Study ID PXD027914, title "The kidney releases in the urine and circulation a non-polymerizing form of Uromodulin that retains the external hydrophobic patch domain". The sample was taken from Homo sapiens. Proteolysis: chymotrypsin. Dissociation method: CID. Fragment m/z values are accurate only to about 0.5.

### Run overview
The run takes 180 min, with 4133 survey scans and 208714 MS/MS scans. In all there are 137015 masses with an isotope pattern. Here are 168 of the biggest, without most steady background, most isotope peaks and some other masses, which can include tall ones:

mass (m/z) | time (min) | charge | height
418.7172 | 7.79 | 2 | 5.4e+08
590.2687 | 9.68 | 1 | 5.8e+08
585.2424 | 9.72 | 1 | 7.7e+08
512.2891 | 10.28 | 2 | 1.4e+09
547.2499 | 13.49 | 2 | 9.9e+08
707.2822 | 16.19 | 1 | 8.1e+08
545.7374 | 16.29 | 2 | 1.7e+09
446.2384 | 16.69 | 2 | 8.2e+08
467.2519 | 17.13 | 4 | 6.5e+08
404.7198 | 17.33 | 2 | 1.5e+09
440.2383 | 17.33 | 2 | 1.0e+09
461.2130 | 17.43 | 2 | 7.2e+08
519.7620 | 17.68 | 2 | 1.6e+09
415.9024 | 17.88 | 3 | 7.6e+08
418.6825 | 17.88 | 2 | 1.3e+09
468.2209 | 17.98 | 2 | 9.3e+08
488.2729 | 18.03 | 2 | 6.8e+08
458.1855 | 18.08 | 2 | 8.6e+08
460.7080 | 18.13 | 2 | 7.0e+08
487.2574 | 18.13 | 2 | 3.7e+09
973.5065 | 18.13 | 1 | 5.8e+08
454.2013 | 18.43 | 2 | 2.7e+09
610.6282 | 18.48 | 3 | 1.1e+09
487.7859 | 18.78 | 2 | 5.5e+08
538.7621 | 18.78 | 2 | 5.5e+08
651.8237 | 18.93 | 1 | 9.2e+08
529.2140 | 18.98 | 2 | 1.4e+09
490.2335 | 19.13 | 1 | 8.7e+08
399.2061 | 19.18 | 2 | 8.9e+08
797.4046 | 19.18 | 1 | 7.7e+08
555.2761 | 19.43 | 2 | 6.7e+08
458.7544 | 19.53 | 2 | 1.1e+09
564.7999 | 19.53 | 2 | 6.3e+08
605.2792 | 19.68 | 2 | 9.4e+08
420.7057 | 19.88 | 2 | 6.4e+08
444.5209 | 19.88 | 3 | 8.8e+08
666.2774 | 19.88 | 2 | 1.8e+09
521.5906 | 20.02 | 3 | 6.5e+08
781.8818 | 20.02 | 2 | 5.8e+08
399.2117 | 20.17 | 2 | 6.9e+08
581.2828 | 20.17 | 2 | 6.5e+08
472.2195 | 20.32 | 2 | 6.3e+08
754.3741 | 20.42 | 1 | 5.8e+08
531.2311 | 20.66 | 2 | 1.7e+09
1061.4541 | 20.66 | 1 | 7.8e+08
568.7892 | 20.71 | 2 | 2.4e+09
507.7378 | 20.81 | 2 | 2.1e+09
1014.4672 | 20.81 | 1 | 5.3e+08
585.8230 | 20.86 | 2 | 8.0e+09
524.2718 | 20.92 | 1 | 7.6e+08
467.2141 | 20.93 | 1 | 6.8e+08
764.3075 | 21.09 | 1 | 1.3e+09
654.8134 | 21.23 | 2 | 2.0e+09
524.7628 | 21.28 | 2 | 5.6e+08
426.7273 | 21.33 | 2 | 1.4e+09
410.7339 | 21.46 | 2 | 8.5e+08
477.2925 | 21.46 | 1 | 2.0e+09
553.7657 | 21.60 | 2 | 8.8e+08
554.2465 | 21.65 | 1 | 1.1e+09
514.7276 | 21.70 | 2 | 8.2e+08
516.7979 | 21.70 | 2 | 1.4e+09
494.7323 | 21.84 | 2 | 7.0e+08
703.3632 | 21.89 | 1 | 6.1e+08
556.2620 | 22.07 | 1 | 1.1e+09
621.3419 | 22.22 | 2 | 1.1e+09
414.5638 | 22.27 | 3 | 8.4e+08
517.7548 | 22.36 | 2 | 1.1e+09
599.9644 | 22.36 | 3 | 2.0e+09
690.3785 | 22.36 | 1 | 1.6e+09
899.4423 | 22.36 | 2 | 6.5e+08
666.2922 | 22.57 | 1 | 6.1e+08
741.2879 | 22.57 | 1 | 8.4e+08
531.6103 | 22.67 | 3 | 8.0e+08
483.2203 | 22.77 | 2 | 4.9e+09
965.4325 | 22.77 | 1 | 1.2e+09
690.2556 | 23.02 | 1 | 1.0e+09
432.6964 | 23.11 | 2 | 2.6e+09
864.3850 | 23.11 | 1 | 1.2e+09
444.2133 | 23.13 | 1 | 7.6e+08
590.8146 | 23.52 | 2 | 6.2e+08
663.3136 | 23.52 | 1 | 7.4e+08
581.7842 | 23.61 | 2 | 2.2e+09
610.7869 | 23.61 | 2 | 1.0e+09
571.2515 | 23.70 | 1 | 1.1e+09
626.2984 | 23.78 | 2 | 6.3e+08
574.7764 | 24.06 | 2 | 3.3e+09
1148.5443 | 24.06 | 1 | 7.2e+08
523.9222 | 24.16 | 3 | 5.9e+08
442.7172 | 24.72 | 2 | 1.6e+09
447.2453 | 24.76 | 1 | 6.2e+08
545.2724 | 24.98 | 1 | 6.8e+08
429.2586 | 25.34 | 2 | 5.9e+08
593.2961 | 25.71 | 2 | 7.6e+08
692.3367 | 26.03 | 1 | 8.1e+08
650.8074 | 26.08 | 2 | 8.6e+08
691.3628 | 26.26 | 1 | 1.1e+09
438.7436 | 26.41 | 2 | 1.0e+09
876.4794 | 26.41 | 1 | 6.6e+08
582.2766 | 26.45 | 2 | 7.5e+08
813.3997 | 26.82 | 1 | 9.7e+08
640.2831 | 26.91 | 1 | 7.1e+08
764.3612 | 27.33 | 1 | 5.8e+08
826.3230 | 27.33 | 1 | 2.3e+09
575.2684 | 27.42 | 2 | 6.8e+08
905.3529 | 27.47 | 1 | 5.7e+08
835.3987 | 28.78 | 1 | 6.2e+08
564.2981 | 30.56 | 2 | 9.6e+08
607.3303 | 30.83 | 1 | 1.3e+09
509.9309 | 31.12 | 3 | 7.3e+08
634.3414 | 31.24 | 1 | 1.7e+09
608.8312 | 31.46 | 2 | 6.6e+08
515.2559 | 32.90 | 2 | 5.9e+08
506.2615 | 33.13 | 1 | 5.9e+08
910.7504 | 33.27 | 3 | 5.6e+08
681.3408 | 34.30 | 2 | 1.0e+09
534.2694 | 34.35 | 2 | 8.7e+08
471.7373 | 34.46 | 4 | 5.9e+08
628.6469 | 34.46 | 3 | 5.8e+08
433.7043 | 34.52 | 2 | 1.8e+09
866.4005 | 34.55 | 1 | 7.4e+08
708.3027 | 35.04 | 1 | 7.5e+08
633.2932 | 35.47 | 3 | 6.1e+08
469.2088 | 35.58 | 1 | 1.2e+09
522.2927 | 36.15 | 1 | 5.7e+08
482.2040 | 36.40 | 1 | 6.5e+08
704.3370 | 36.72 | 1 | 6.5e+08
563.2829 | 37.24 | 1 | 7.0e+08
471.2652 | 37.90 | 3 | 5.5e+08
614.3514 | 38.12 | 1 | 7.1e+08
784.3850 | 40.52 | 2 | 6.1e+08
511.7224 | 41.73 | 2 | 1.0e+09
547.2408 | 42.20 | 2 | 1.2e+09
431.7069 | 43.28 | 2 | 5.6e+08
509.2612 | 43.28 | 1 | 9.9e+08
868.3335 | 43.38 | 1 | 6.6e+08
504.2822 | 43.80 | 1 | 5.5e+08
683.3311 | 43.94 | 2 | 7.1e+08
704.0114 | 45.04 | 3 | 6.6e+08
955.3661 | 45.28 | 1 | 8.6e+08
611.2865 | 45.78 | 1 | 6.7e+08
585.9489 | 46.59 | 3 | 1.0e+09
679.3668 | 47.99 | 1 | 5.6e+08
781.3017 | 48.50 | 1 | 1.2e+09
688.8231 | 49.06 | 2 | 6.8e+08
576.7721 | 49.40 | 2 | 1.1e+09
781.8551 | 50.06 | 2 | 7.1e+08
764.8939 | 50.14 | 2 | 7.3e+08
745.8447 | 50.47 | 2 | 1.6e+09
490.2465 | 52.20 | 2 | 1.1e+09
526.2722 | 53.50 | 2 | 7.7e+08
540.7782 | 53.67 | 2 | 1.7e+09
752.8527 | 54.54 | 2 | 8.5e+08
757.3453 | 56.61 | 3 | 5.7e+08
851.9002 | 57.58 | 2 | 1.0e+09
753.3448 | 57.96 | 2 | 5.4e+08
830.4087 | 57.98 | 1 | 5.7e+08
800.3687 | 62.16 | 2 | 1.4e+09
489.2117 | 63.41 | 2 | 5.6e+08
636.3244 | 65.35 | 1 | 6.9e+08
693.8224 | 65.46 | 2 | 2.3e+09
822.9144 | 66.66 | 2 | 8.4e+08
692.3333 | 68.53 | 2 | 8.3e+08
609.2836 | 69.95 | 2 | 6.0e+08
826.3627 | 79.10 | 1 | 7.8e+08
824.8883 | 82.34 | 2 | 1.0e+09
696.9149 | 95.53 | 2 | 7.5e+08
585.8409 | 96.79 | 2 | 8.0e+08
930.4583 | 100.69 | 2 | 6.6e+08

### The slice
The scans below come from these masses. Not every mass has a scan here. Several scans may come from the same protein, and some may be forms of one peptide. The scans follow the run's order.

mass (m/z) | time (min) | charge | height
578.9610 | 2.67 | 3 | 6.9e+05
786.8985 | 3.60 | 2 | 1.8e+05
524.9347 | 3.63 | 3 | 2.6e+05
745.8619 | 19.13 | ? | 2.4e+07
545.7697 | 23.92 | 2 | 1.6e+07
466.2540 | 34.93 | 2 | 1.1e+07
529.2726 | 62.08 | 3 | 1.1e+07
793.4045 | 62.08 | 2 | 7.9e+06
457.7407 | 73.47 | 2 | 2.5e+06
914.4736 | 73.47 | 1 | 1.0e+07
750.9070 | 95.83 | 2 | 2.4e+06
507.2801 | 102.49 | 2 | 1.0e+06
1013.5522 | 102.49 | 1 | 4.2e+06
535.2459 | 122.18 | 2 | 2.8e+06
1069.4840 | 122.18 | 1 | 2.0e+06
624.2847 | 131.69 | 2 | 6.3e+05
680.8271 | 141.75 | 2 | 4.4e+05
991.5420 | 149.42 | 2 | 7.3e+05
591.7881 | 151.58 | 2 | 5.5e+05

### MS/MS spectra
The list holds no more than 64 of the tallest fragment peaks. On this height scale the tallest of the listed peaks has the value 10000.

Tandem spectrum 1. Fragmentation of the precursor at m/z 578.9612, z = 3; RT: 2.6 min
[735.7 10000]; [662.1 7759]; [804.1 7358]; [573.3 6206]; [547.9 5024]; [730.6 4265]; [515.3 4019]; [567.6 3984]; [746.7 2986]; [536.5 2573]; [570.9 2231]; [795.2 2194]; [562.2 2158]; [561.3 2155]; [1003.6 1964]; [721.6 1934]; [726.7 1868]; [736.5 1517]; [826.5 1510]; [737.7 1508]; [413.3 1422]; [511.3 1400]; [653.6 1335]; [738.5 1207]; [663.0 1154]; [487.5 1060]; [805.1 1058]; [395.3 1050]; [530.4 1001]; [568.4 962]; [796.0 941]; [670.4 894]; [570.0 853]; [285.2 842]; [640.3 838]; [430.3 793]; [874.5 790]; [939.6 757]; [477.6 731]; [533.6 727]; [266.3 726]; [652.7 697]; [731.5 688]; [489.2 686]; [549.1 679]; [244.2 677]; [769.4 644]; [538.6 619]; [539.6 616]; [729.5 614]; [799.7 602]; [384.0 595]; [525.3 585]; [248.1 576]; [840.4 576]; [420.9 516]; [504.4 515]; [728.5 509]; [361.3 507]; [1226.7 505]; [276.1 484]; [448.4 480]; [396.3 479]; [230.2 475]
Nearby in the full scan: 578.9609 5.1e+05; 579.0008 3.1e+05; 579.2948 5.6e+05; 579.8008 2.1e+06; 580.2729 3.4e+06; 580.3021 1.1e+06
Peptide: KFHPQKEAENQHNK (secure, 99%)
From: Beta-1,4-glucuronyltransferase 1 (B4GAT1, O43505)
Peak labels: y2-NH3 244.2, a2 248.1, b2 276.1, b6^2 384.0, b3-H2O 395.3, b3 413.3, y7^2 420.9, b7^2 448.4, y12^3 487.5, b13^3 or y13-H2O^3 530.4, y13^3 536.5, precursor-H2O^3 573.3, y5 640.3, y11^2 662.1, y12^2 730.6, y6 769.4, b13^2 or y13-H2O^2 795.2, y13^2 804.1, y7 840.4

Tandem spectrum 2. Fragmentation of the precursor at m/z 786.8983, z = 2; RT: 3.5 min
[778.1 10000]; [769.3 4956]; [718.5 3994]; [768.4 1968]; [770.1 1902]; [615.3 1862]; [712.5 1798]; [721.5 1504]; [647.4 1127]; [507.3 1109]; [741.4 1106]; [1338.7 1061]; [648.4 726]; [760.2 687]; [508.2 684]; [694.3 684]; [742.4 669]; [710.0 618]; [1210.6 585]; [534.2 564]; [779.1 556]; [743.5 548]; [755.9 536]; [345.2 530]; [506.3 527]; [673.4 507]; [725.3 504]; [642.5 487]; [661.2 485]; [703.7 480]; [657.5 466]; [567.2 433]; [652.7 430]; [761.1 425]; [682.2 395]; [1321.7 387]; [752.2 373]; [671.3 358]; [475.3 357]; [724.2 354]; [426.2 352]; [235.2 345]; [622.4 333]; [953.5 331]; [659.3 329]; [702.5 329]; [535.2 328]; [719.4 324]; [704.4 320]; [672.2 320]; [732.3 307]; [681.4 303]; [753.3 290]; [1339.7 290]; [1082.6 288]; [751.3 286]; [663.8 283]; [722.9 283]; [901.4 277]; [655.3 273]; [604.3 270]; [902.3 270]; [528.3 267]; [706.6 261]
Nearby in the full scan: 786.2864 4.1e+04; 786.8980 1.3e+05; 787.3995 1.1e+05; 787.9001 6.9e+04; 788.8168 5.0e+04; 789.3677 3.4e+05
Peptide: HPQKEAENQHNKI (secure, 99%)
From: Beta-1,4-glucuronyltransferase 1 (B4GAT1, O43505)
Peak labels: b2 235.2, b3-H2O 345.2, y5-NH3 622.4, b6-H2O 673.4, b12-H2O^2 712.5, y12^2 718.5, b12^2 721.5, precursor-H2O^2 778.1, y8 953.5, y9 1082.6, y10 1210.6, y11-NH3 1321.7, y11 1338.7, y11+i 1339.7

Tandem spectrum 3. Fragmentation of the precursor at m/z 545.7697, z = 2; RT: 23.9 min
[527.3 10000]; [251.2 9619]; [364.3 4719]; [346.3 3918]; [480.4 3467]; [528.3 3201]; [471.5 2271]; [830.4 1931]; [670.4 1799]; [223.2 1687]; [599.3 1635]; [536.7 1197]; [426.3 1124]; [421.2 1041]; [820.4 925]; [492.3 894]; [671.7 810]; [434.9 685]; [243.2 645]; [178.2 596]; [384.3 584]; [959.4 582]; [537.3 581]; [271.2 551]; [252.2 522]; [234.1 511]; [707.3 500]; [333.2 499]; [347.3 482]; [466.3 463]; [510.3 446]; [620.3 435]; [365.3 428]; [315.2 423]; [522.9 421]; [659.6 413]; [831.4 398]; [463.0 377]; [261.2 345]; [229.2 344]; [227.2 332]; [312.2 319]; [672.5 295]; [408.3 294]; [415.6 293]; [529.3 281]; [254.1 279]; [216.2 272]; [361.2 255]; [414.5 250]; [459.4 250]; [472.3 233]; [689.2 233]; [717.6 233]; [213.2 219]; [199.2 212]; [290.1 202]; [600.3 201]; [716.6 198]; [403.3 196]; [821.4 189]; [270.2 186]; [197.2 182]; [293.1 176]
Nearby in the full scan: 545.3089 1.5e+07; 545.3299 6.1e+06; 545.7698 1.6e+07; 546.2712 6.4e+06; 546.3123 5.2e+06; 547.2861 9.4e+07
Peptide: NRISQAC[+57.0215]EL (secure, 99%)
From: Beta-1,4-glucuronyltransferase 1 (B4GAT1, O43505)
Peak labels: b2-NH3 254.1, y2 261.2, b2 271.2, b3 384.3, y3 421.2, b8^2 480.4, y4 492.3, precursor-H2O^2 536.7, b5 599.3, b5+i 600.3, y5 620.3, b6 670.4, y6-H2O 689.2, y6 707.3, y7 820.4, y7+i 821.4, b7 830.4, b7+i 831.4, b8 959.4

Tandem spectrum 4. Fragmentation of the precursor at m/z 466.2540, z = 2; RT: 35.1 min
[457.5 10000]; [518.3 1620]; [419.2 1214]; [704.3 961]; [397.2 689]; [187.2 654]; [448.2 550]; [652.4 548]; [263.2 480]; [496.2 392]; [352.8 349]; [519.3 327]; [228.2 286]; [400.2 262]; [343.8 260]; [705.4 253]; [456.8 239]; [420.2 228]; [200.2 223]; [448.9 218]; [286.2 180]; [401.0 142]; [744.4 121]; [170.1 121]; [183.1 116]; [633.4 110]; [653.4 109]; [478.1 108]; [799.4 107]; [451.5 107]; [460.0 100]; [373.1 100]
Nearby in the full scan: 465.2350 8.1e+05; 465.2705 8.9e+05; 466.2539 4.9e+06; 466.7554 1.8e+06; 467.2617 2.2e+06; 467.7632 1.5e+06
Peptide: QVGEVRPF (secure, 99%)
From: Beta-1,4-glucuronyltransferase 1 (B4GAT1, O43505)
Peak labels: a2 200.2, b2 228.2, y2 263.2, y6^2 352.8, b4-NH3 397.2, y3 419.2, y3+i 420.2, precursor-H2O^2 457.5, b5-NH3 496.2, y4 518.3, y4+i 519.3, b6-NH3 652.4, b6-NH3+i 653.4, y6 704.3, y6+i 705.4

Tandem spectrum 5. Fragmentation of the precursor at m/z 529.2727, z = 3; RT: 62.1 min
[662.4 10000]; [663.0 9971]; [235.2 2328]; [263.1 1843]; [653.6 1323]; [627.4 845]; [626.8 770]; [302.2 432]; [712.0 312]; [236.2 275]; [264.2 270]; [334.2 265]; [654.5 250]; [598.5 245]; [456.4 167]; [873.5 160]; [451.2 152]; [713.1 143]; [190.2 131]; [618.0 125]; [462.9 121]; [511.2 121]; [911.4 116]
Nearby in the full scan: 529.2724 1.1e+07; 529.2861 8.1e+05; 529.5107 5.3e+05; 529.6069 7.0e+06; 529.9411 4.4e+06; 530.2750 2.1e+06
Peptide: YVAGGKVPTFDERF (secure, 99%)
From: Beta-1,4-glucuronyltransferase 1 (B4GAT1, O43505)
Peak labels: a2 235.2, b2 263.1, b3 334.2, y3 451.2, y10^2 598.5, y11^2 626.8, y12-H2O^2 653.6, y12^2 662.4, y13^2 712.0, b9 873.5, y7 911.4

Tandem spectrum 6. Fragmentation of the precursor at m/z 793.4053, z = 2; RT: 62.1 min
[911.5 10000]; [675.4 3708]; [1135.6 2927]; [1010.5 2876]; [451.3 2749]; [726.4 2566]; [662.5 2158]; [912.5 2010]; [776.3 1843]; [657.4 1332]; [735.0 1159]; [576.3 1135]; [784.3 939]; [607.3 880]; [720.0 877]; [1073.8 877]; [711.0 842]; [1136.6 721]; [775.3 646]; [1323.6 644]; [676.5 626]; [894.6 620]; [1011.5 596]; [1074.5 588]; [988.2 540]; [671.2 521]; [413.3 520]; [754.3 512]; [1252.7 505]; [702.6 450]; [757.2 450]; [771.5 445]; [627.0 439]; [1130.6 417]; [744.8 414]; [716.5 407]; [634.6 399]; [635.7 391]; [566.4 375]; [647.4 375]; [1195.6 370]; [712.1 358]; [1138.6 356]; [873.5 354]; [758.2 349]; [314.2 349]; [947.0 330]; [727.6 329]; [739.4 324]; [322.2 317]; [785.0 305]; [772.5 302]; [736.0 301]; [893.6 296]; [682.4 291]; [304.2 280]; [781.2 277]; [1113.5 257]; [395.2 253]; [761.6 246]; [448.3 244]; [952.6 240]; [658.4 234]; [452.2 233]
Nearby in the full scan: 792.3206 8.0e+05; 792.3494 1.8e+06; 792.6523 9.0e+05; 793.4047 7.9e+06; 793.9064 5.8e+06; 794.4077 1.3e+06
The same neutral mass as scan 5, at another charge and at about the same time. Recurring here: scan 5's b9, y3, y7, y11^2 and y12^2.
Peptide: YVAGGKVPTFDERF (secure, 99%)
From: Beta-1,4-glucuronyltransferase 1 (B4GAT1, O43505)
Peak labels: y2-H2O 304.2, y2 322.2, b5 448.3, y3 451.3, y3+i 452.2, y4 566.4, b6 576.3, y11^2 627.0, a7 647.4, b7-H2O 657.4, y12^2 662.5, b7 675.4, b7+i 676.5, b13^2 711.0, precursor-H2O^2 784.3, b9 873.5, y7 911.5, y7+i 912.5, y8 1010.5, y8+i 1011.5, b11 1135.6, b11+i 1136.6, y9 1138.6, y10 1195.6, y11 1252.7, y12 1323.6

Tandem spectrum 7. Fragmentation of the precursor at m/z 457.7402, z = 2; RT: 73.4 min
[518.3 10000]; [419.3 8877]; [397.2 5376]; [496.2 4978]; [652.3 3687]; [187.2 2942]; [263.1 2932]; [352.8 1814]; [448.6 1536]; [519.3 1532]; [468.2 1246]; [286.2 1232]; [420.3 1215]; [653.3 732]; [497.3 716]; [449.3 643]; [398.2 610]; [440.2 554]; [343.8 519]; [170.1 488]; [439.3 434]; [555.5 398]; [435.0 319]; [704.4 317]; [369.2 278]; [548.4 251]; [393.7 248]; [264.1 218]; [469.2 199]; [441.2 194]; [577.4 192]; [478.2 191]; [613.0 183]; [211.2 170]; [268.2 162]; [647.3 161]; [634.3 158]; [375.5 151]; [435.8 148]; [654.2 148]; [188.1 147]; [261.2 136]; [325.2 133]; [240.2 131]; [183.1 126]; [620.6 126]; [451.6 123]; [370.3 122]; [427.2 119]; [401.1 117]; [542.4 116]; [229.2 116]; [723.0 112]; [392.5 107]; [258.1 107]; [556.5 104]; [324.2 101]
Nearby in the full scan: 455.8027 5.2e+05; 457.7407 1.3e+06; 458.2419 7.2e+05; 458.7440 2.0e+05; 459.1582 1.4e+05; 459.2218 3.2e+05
Relative to scan 4, this peptide measures about 17.03 Da lighter. The peaks in common include that scan's y2, y3, y4, y6 and y6^2.
Peptide: [-17.0265]-QVGEVRPF (secure, 99%)
From: Beta-1,4-glucuronyltransferase 1 (B4GAT1, O43505)
Peak labels: y2 263.1, y6^2 352.8, a4 369.2, b4 397.2, b4+i 398.2, y3 419.3, y3+i 420.3, precursor-H2O^2 448.6, a5 468.2, b5 496.2, b5+i 497.3, y4 518.3, y4+i 519.3, b6 652.3, b6+i 653.3, y6 704.4

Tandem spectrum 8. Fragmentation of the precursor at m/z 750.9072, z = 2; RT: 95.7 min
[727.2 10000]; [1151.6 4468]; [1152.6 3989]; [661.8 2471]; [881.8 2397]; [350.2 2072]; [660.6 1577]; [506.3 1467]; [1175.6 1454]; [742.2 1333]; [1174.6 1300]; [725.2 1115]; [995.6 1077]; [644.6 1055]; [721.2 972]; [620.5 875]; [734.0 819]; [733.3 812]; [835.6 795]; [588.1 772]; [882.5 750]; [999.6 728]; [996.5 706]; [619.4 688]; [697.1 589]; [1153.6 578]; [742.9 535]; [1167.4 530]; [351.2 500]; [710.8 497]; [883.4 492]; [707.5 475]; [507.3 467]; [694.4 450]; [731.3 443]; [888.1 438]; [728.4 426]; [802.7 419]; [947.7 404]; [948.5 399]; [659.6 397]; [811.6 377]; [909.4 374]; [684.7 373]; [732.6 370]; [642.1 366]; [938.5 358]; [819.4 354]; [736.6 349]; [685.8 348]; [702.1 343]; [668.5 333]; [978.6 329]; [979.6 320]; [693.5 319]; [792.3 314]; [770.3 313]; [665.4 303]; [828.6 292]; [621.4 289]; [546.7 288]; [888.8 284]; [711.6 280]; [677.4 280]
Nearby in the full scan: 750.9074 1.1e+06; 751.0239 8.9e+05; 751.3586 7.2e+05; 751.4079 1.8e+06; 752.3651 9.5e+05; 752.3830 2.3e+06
Peptide: VNLPEESLLRPAY (secure, 99%)
From: Beta-1,4-glucuronyltransferase 1 (B4GAT1, O43505)
Peak labels: y3 350.2, y3+i 351.2, y4 506.3, y4+i 507.3, y5 619.4, y11^2 644.6, b12^2 660.6, b6-NH3 665.4, precursor-H2O^2 742.2, y7 819.4, b8 882.5, b8+i 883.4, b9-NH3 978.6, b9 995.6, b9+i 996.5, b10 1151.6, b10+i 1152.6, y10 1174.6

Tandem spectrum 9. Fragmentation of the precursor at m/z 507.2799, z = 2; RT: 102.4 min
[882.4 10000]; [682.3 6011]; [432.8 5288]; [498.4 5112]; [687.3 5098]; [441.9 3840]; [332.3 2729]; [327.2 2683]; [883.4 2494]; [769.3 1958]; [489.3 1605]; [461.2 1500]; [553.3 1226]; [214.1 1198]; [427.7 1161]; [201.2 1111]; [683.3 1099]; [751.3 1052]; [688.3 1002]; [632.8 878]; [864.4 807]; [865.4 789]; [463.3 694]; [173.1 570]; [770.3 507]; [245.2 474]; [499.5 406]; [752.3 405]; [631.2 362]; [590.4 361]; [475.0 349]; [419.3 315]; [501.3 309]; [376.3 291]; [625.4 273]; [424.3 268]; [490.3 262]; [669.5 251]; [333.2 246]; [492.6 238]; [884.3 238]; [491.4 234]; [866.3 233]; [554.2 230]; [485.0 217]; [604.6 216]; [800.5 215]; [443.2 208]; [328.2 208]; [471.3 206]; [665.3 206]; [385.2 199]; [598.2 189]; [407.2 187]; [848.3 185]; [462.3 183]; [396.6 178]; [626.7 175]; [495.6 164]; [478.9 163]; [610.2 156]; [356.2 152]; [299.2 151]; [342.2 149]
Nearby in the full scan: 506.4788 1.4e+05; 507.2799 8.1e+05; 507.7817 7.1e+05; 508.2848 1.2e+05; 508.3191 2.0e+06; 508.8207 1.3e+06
Compared with scan 8, this peptide measures about 487.25 Da lighter. Shared peaks include that scan's b8. Shifted by that mass: that scan's y7 to 332.3 (y3 here), y10 to 687.3 (y6 here).
Peptide: VNLPEESLL (secure, 99%)
From: Beta-1,4-glucuronyltransferase 1 (B4GAT1, O43505)
Peak labels: b2 214.1, y2 245.2, a3 299.2, b3 327.2, y3 332.3, b4 424.3, y4-H2O 443.2, y4 461.2, y4+i 462.3, precursor-H2O^2 498.4, b5 553.3, b5+i 554.2, y5 590.4, b6-NH3 665.3, b6 682.3, b6+i 683.3, y6 687.3, y6+i 688.3, b7-H2O 751.3, b7 769.3, b7+i 770.3, y7 800.5, b8-H2O 864.4, b8 882.4, b8+i 883.4

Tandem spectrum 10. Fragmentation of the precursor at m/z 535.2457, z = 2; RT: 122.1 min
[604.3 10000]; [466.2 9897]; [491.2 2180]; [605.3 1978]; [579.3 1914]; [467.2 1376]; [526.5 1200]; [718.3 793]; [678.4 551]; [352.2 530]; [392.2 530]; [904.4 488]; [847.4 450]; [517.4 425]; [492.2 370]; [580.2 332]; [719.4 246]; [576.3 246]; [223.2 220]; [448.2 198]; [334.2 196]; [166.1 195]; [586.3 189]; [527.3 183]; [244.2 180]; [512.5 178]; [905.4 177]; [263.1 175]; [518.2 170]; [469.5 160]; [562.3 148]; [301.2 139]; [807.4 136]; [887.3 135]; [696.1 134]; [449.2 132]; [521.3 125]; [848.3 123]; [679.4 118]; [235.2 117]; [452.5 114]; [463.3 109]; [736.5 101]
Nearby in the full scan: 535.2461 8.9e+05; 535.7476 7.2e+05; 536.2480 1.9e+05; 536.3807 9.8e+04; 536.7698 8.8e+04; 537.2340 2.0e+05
Peptide: DFEVLNEGF (secure, 99%)
From: Beta-1,4-glucuronyltransferase 1 (B4GAT1, O43505)
Peak labels: y1 166.1, y2 223.2, y3 352.2, b3 392.2, y4 466.2, y4+i 467.2, b4 491.2, b4+i 492.2, precursor-H2O^2 526.5, a5 576.3, y5 579.3, y5+i 580.2, b5 604.3, b5+i 605.3, y6 678.4, y6+i 679.4, b6 718.3, b6+i 719.4, b7 847.4, b7+i 848.3, b8 904.4, b8+i 905.4

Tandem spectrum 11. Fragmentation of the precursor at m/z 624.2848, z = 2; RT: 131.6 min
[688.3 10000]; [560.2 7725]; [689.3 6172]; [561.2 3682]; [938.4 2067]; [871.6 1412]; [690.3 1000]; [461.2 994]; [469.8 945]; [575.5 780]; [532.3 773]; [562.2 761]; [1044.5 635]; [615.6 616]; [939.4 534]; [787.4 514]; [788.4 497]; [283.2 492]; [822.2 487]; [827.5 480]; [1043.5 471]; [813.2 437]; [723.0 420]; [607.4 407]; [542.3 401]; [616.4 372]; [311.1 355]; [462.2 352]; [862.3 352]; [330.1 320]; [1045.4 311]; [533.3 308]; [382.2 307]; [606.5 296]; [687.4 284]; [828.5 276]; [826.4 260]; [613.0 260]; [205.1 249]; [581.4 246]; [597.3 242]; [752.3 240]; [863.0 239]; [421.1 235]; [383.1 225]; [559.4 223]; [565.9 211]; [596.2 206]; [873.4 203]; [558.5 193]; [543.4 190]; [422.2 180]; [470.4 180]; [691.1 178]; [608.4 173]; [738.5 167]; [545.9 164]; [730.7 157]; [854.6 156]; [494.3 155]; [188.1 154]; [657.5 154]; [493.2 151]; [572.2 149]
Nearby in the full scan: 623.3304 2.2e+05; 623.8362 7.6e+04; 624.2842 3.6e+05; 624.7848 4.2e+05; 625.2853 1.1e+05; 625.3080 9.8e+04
Peptide: DVDMVPSEGLW (secure, 99%)
From: Beta-1,4-glucuronyltransferase 1 (B4GAT1, O43505)
Peak labels: y1 205.1, b3 330.1, b4 461.2, b4+i 462.2, b5-H2O 542.3, b5-H2O+i 543.4, b5 560.2, b5+i 561.2, y6 688.3, y7 787.4, b8 873.4, b10 1043.5

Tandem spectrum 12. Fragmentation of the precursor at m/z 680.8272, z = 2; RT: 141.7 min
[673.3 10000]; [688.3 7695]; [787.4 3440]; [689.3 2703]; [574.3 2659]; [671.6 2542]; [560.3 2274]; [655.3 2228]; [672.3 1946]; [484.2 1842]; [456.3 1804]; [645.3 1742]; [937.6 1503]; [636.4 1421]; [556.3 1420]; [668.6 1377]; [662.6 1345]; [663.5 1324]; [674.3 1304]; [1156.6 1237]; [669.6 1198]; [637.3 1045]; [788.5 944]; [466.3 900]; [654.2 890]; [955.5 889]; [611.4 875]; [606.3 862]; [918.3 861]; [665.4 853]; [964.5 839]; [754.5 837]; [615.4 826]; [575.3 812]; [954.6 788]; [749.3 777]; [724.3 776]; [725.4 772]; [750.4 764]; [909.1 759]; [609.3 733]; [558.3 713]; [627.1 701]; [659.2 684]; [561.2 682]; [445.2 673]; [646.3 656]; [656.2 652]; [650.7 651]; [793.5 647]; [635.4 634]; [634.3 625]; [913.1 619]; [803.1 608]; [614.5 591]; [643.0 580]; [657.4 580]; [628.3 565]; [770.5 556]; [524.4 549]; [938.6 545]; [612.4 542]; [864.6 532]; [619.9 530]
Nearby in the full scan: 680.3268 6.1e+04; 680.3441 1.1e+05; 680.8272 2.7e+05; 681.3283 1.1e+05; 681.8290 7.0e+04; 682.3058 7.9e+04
Compared with scan 11, this peptide measures about 113.08 Da heavier. The peaks in common include that scan's y6 and y7. Moved by the same mass: that scan's b4 to 574.3 (b5 here), b5 to 673.3 (b6 here), b10 to 1156.6 (b11 here).
Peptide: IDVDMVPSEGLW (probable, 90%)
From: Beta-1,4-glucuronyltransferase 1 (B4GAT1, O43505)
Peak labels: b5-H2O 556.3, b5 574.3, b5+i 575.3, a6 645.3, b6-H2O 655.3, b6-H2O+i 656.2, b6 673.3, b6+i 674.3, y6 688.3, y6+i 689.3, b7 770.5, y7 787.4, y7+i 788.5, y8 918.3, b11 1156.6

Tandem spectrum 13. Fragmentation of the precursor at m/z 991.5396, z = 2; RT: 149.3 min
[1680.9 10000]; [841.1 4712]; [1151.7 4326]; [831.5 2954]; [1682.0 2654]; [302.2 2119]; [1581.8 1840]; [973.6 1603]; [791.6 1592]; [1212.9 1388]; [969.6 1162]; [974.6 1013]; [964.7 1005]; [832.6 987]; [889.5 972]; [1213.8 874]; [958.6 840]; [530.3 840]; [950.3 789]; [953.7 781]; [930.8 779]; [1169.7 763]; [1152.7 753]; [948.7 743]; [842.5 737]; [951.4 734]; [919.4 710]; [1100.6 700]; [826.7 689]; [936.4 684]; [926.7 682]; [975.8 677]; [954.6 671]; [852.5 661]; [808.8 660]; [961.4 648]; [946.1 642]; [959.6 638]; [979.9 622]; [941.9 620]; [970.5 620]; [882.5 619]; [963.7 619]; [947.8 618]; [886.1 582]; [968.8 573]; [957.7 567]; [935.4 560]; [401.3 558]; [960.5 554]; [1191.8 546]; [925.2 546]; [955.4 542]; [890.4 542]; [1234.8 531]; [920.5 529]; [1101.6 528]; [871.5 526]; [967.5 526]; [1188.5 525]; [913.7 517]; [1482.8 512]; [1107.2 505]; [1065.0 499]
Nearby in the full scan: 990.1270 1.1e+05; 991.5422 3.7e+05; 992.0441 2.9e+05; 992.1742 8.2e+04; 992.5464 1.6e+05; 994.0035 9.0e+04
Compared with scan 8, this peptide measures about 481.26 Da heavier. Shared peaks include scan 8's b8 and b10. Shifted by that mass: that scan's y3 to 831.5 (y7 here), y5 to 1100.6 (y9 here).
Peptide: VNLPEESLLRPAYVVPW (secure, 99%)
From: Beta-1,4-glucuronyltransferase 1 (B4GAT1, O43505)
Peak labels: y2 302.2, y3 401.3, b14^2 791.6, y7 831.5, y7+i 832.6, b15^2 841.1, b8 882.5, b16^2 889.5, a9 967.5, y8-H2O 969.6, y9 1100.6, y9+i 1101.6, b10 1151.7, b10+i 1152.7, b13 1482.8, b14 1581.8, b15 1680.9, b15+i 1682.0

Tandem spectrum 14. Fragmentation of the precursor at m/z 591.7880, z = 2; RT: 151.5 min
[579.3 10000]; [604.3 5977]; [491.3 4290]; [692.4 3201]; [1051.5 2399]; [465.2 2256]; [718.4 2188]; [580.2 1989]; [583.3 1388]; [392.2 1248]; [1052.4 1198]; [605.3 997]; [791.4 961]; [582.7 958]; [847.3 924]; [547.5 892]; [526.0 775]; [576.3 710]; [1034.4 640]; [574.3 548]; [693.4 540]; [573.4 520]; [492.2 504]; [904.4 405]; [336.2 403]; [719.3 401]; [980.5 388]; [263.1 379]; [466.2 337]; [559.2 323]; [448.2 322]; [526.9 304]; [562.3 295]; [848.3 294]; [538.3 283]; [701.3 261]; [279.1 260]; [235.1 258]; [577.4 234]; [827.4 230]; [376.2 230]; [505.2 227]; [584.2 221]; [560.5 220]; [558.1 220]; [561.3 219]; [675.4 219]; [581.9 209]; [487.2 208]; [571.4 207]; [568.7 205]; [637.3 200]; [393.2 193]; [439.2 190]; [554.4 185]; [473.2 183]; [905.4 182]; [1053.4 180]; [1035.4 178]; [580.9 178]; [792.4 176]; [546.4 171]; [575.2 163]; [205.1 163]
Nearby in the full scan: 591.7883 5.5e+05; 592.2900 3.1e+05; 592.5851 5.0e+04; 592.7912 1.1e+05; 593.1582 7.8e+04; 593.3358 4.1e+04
Compared with scan 10, the neutral mass is about 113.08 Da heavier. Recurring here: that scan's b3, b4, b5, b6, b7 and b8. Shifted by that mass: that scan's y1 to 279.1 (y2 here), y2 to 336.2 (y3 here), y3 to 465.2 (y4 here), y4 to 579.3 (y5 here), y5 to 692.4 (y6 here).
Peptide: DFEVLNEGFL (secure, 99%)
From: Beta-1,4-glucuronyltransferase 1 (B4GAT1, O43505)
Peak labels: a2 235.1, b2 263.1, y2 279.1, y3 336.2, b3 392.2, b3+i 393.2, y4-NH3 448.2, y4 465.2, y4+i 466.2, b4-H2O 473.2, b4 491.3, b4+i 492.2, y5-H2O 561.3, y5-NH3 562.3, a5 576.3, y5 579.3, y5+i 580.2, precursor-H2O^2 582.7, b5 604.3, b5+i 605.3, y6-NH3 675.4, y6 692.4, y6+i 693.4, b6-NH3 701.3, b6 718.4, b6+i 719.3, y7 791.4, y7+i 792.4, b7 847.3, b7+i 848.3, b8 904.4, b8+i 905.4, b9-NH3 1034.4, b9-NH3+i 1035.4, b9 1051.5, b9+i 1052.4

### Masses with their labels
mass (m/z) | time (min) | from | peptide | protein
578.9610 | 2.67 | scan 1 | KFHPQKEAENQHNK | B4GAT1
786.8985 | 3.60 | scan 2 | HPQKEAENQHNKI | B4GAT1
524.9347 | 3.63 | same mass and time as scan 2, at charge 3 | HPQKEAENQHNKI | B4GAT1
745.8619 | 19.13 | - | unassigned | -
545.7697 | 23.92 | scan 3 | NRISQAC[+57.0215]EL | B4GAT1
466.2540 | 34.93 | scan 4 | QVGEVRPF | B4GAT1
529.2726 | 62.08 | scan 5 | YVAGGKVPTFDERF | B4GAT1
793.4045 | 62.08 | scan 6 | YVAGGKVPTFDERF | B4GAT1
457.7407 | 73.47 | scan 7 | [-17.0265]-QVGEVRPF | B4GAT1
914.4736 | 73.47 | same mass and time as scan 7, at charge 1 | [-17.0265]-QVGEVRPF | B4GAT1
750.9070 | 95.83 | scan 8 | VNLPEESLLRPAY | B4GAT1
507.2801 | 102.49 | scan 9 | VNLPEESLL | B4GAT1
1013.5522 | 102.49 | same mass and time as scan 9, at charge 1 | VNLPEESLL | B4GAT1
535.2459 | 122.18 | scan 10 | DFEVLNEGF | B4GAT1
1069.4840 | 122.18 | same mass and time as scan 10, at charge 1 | DFEVLNEGF | B4GAT1
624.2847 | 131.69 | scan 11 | DVDMVPSEGLW | B4GAT1
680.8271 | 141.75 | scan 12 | IDVDMVPSEGLW | B4GAT1
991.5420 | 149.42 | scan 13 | VNLPEESLLRPAYVVPW | B4GAT1
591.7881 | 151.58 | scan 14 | DFEVLNEGFL | B4GAT1

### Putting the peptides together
- Scans 1, 2, 3, 4, 5, 6, 7, 8, 9, 10, 11, 12, 13 and 14: 12 peptides of Beta-1,4-glucuronyltransferase 1 (B4GAT1, O43505). These scans cover residues 226-237, 280-287, 305-321, 329-342, 348-356, 362-371 and 381-395 of its 415 residues.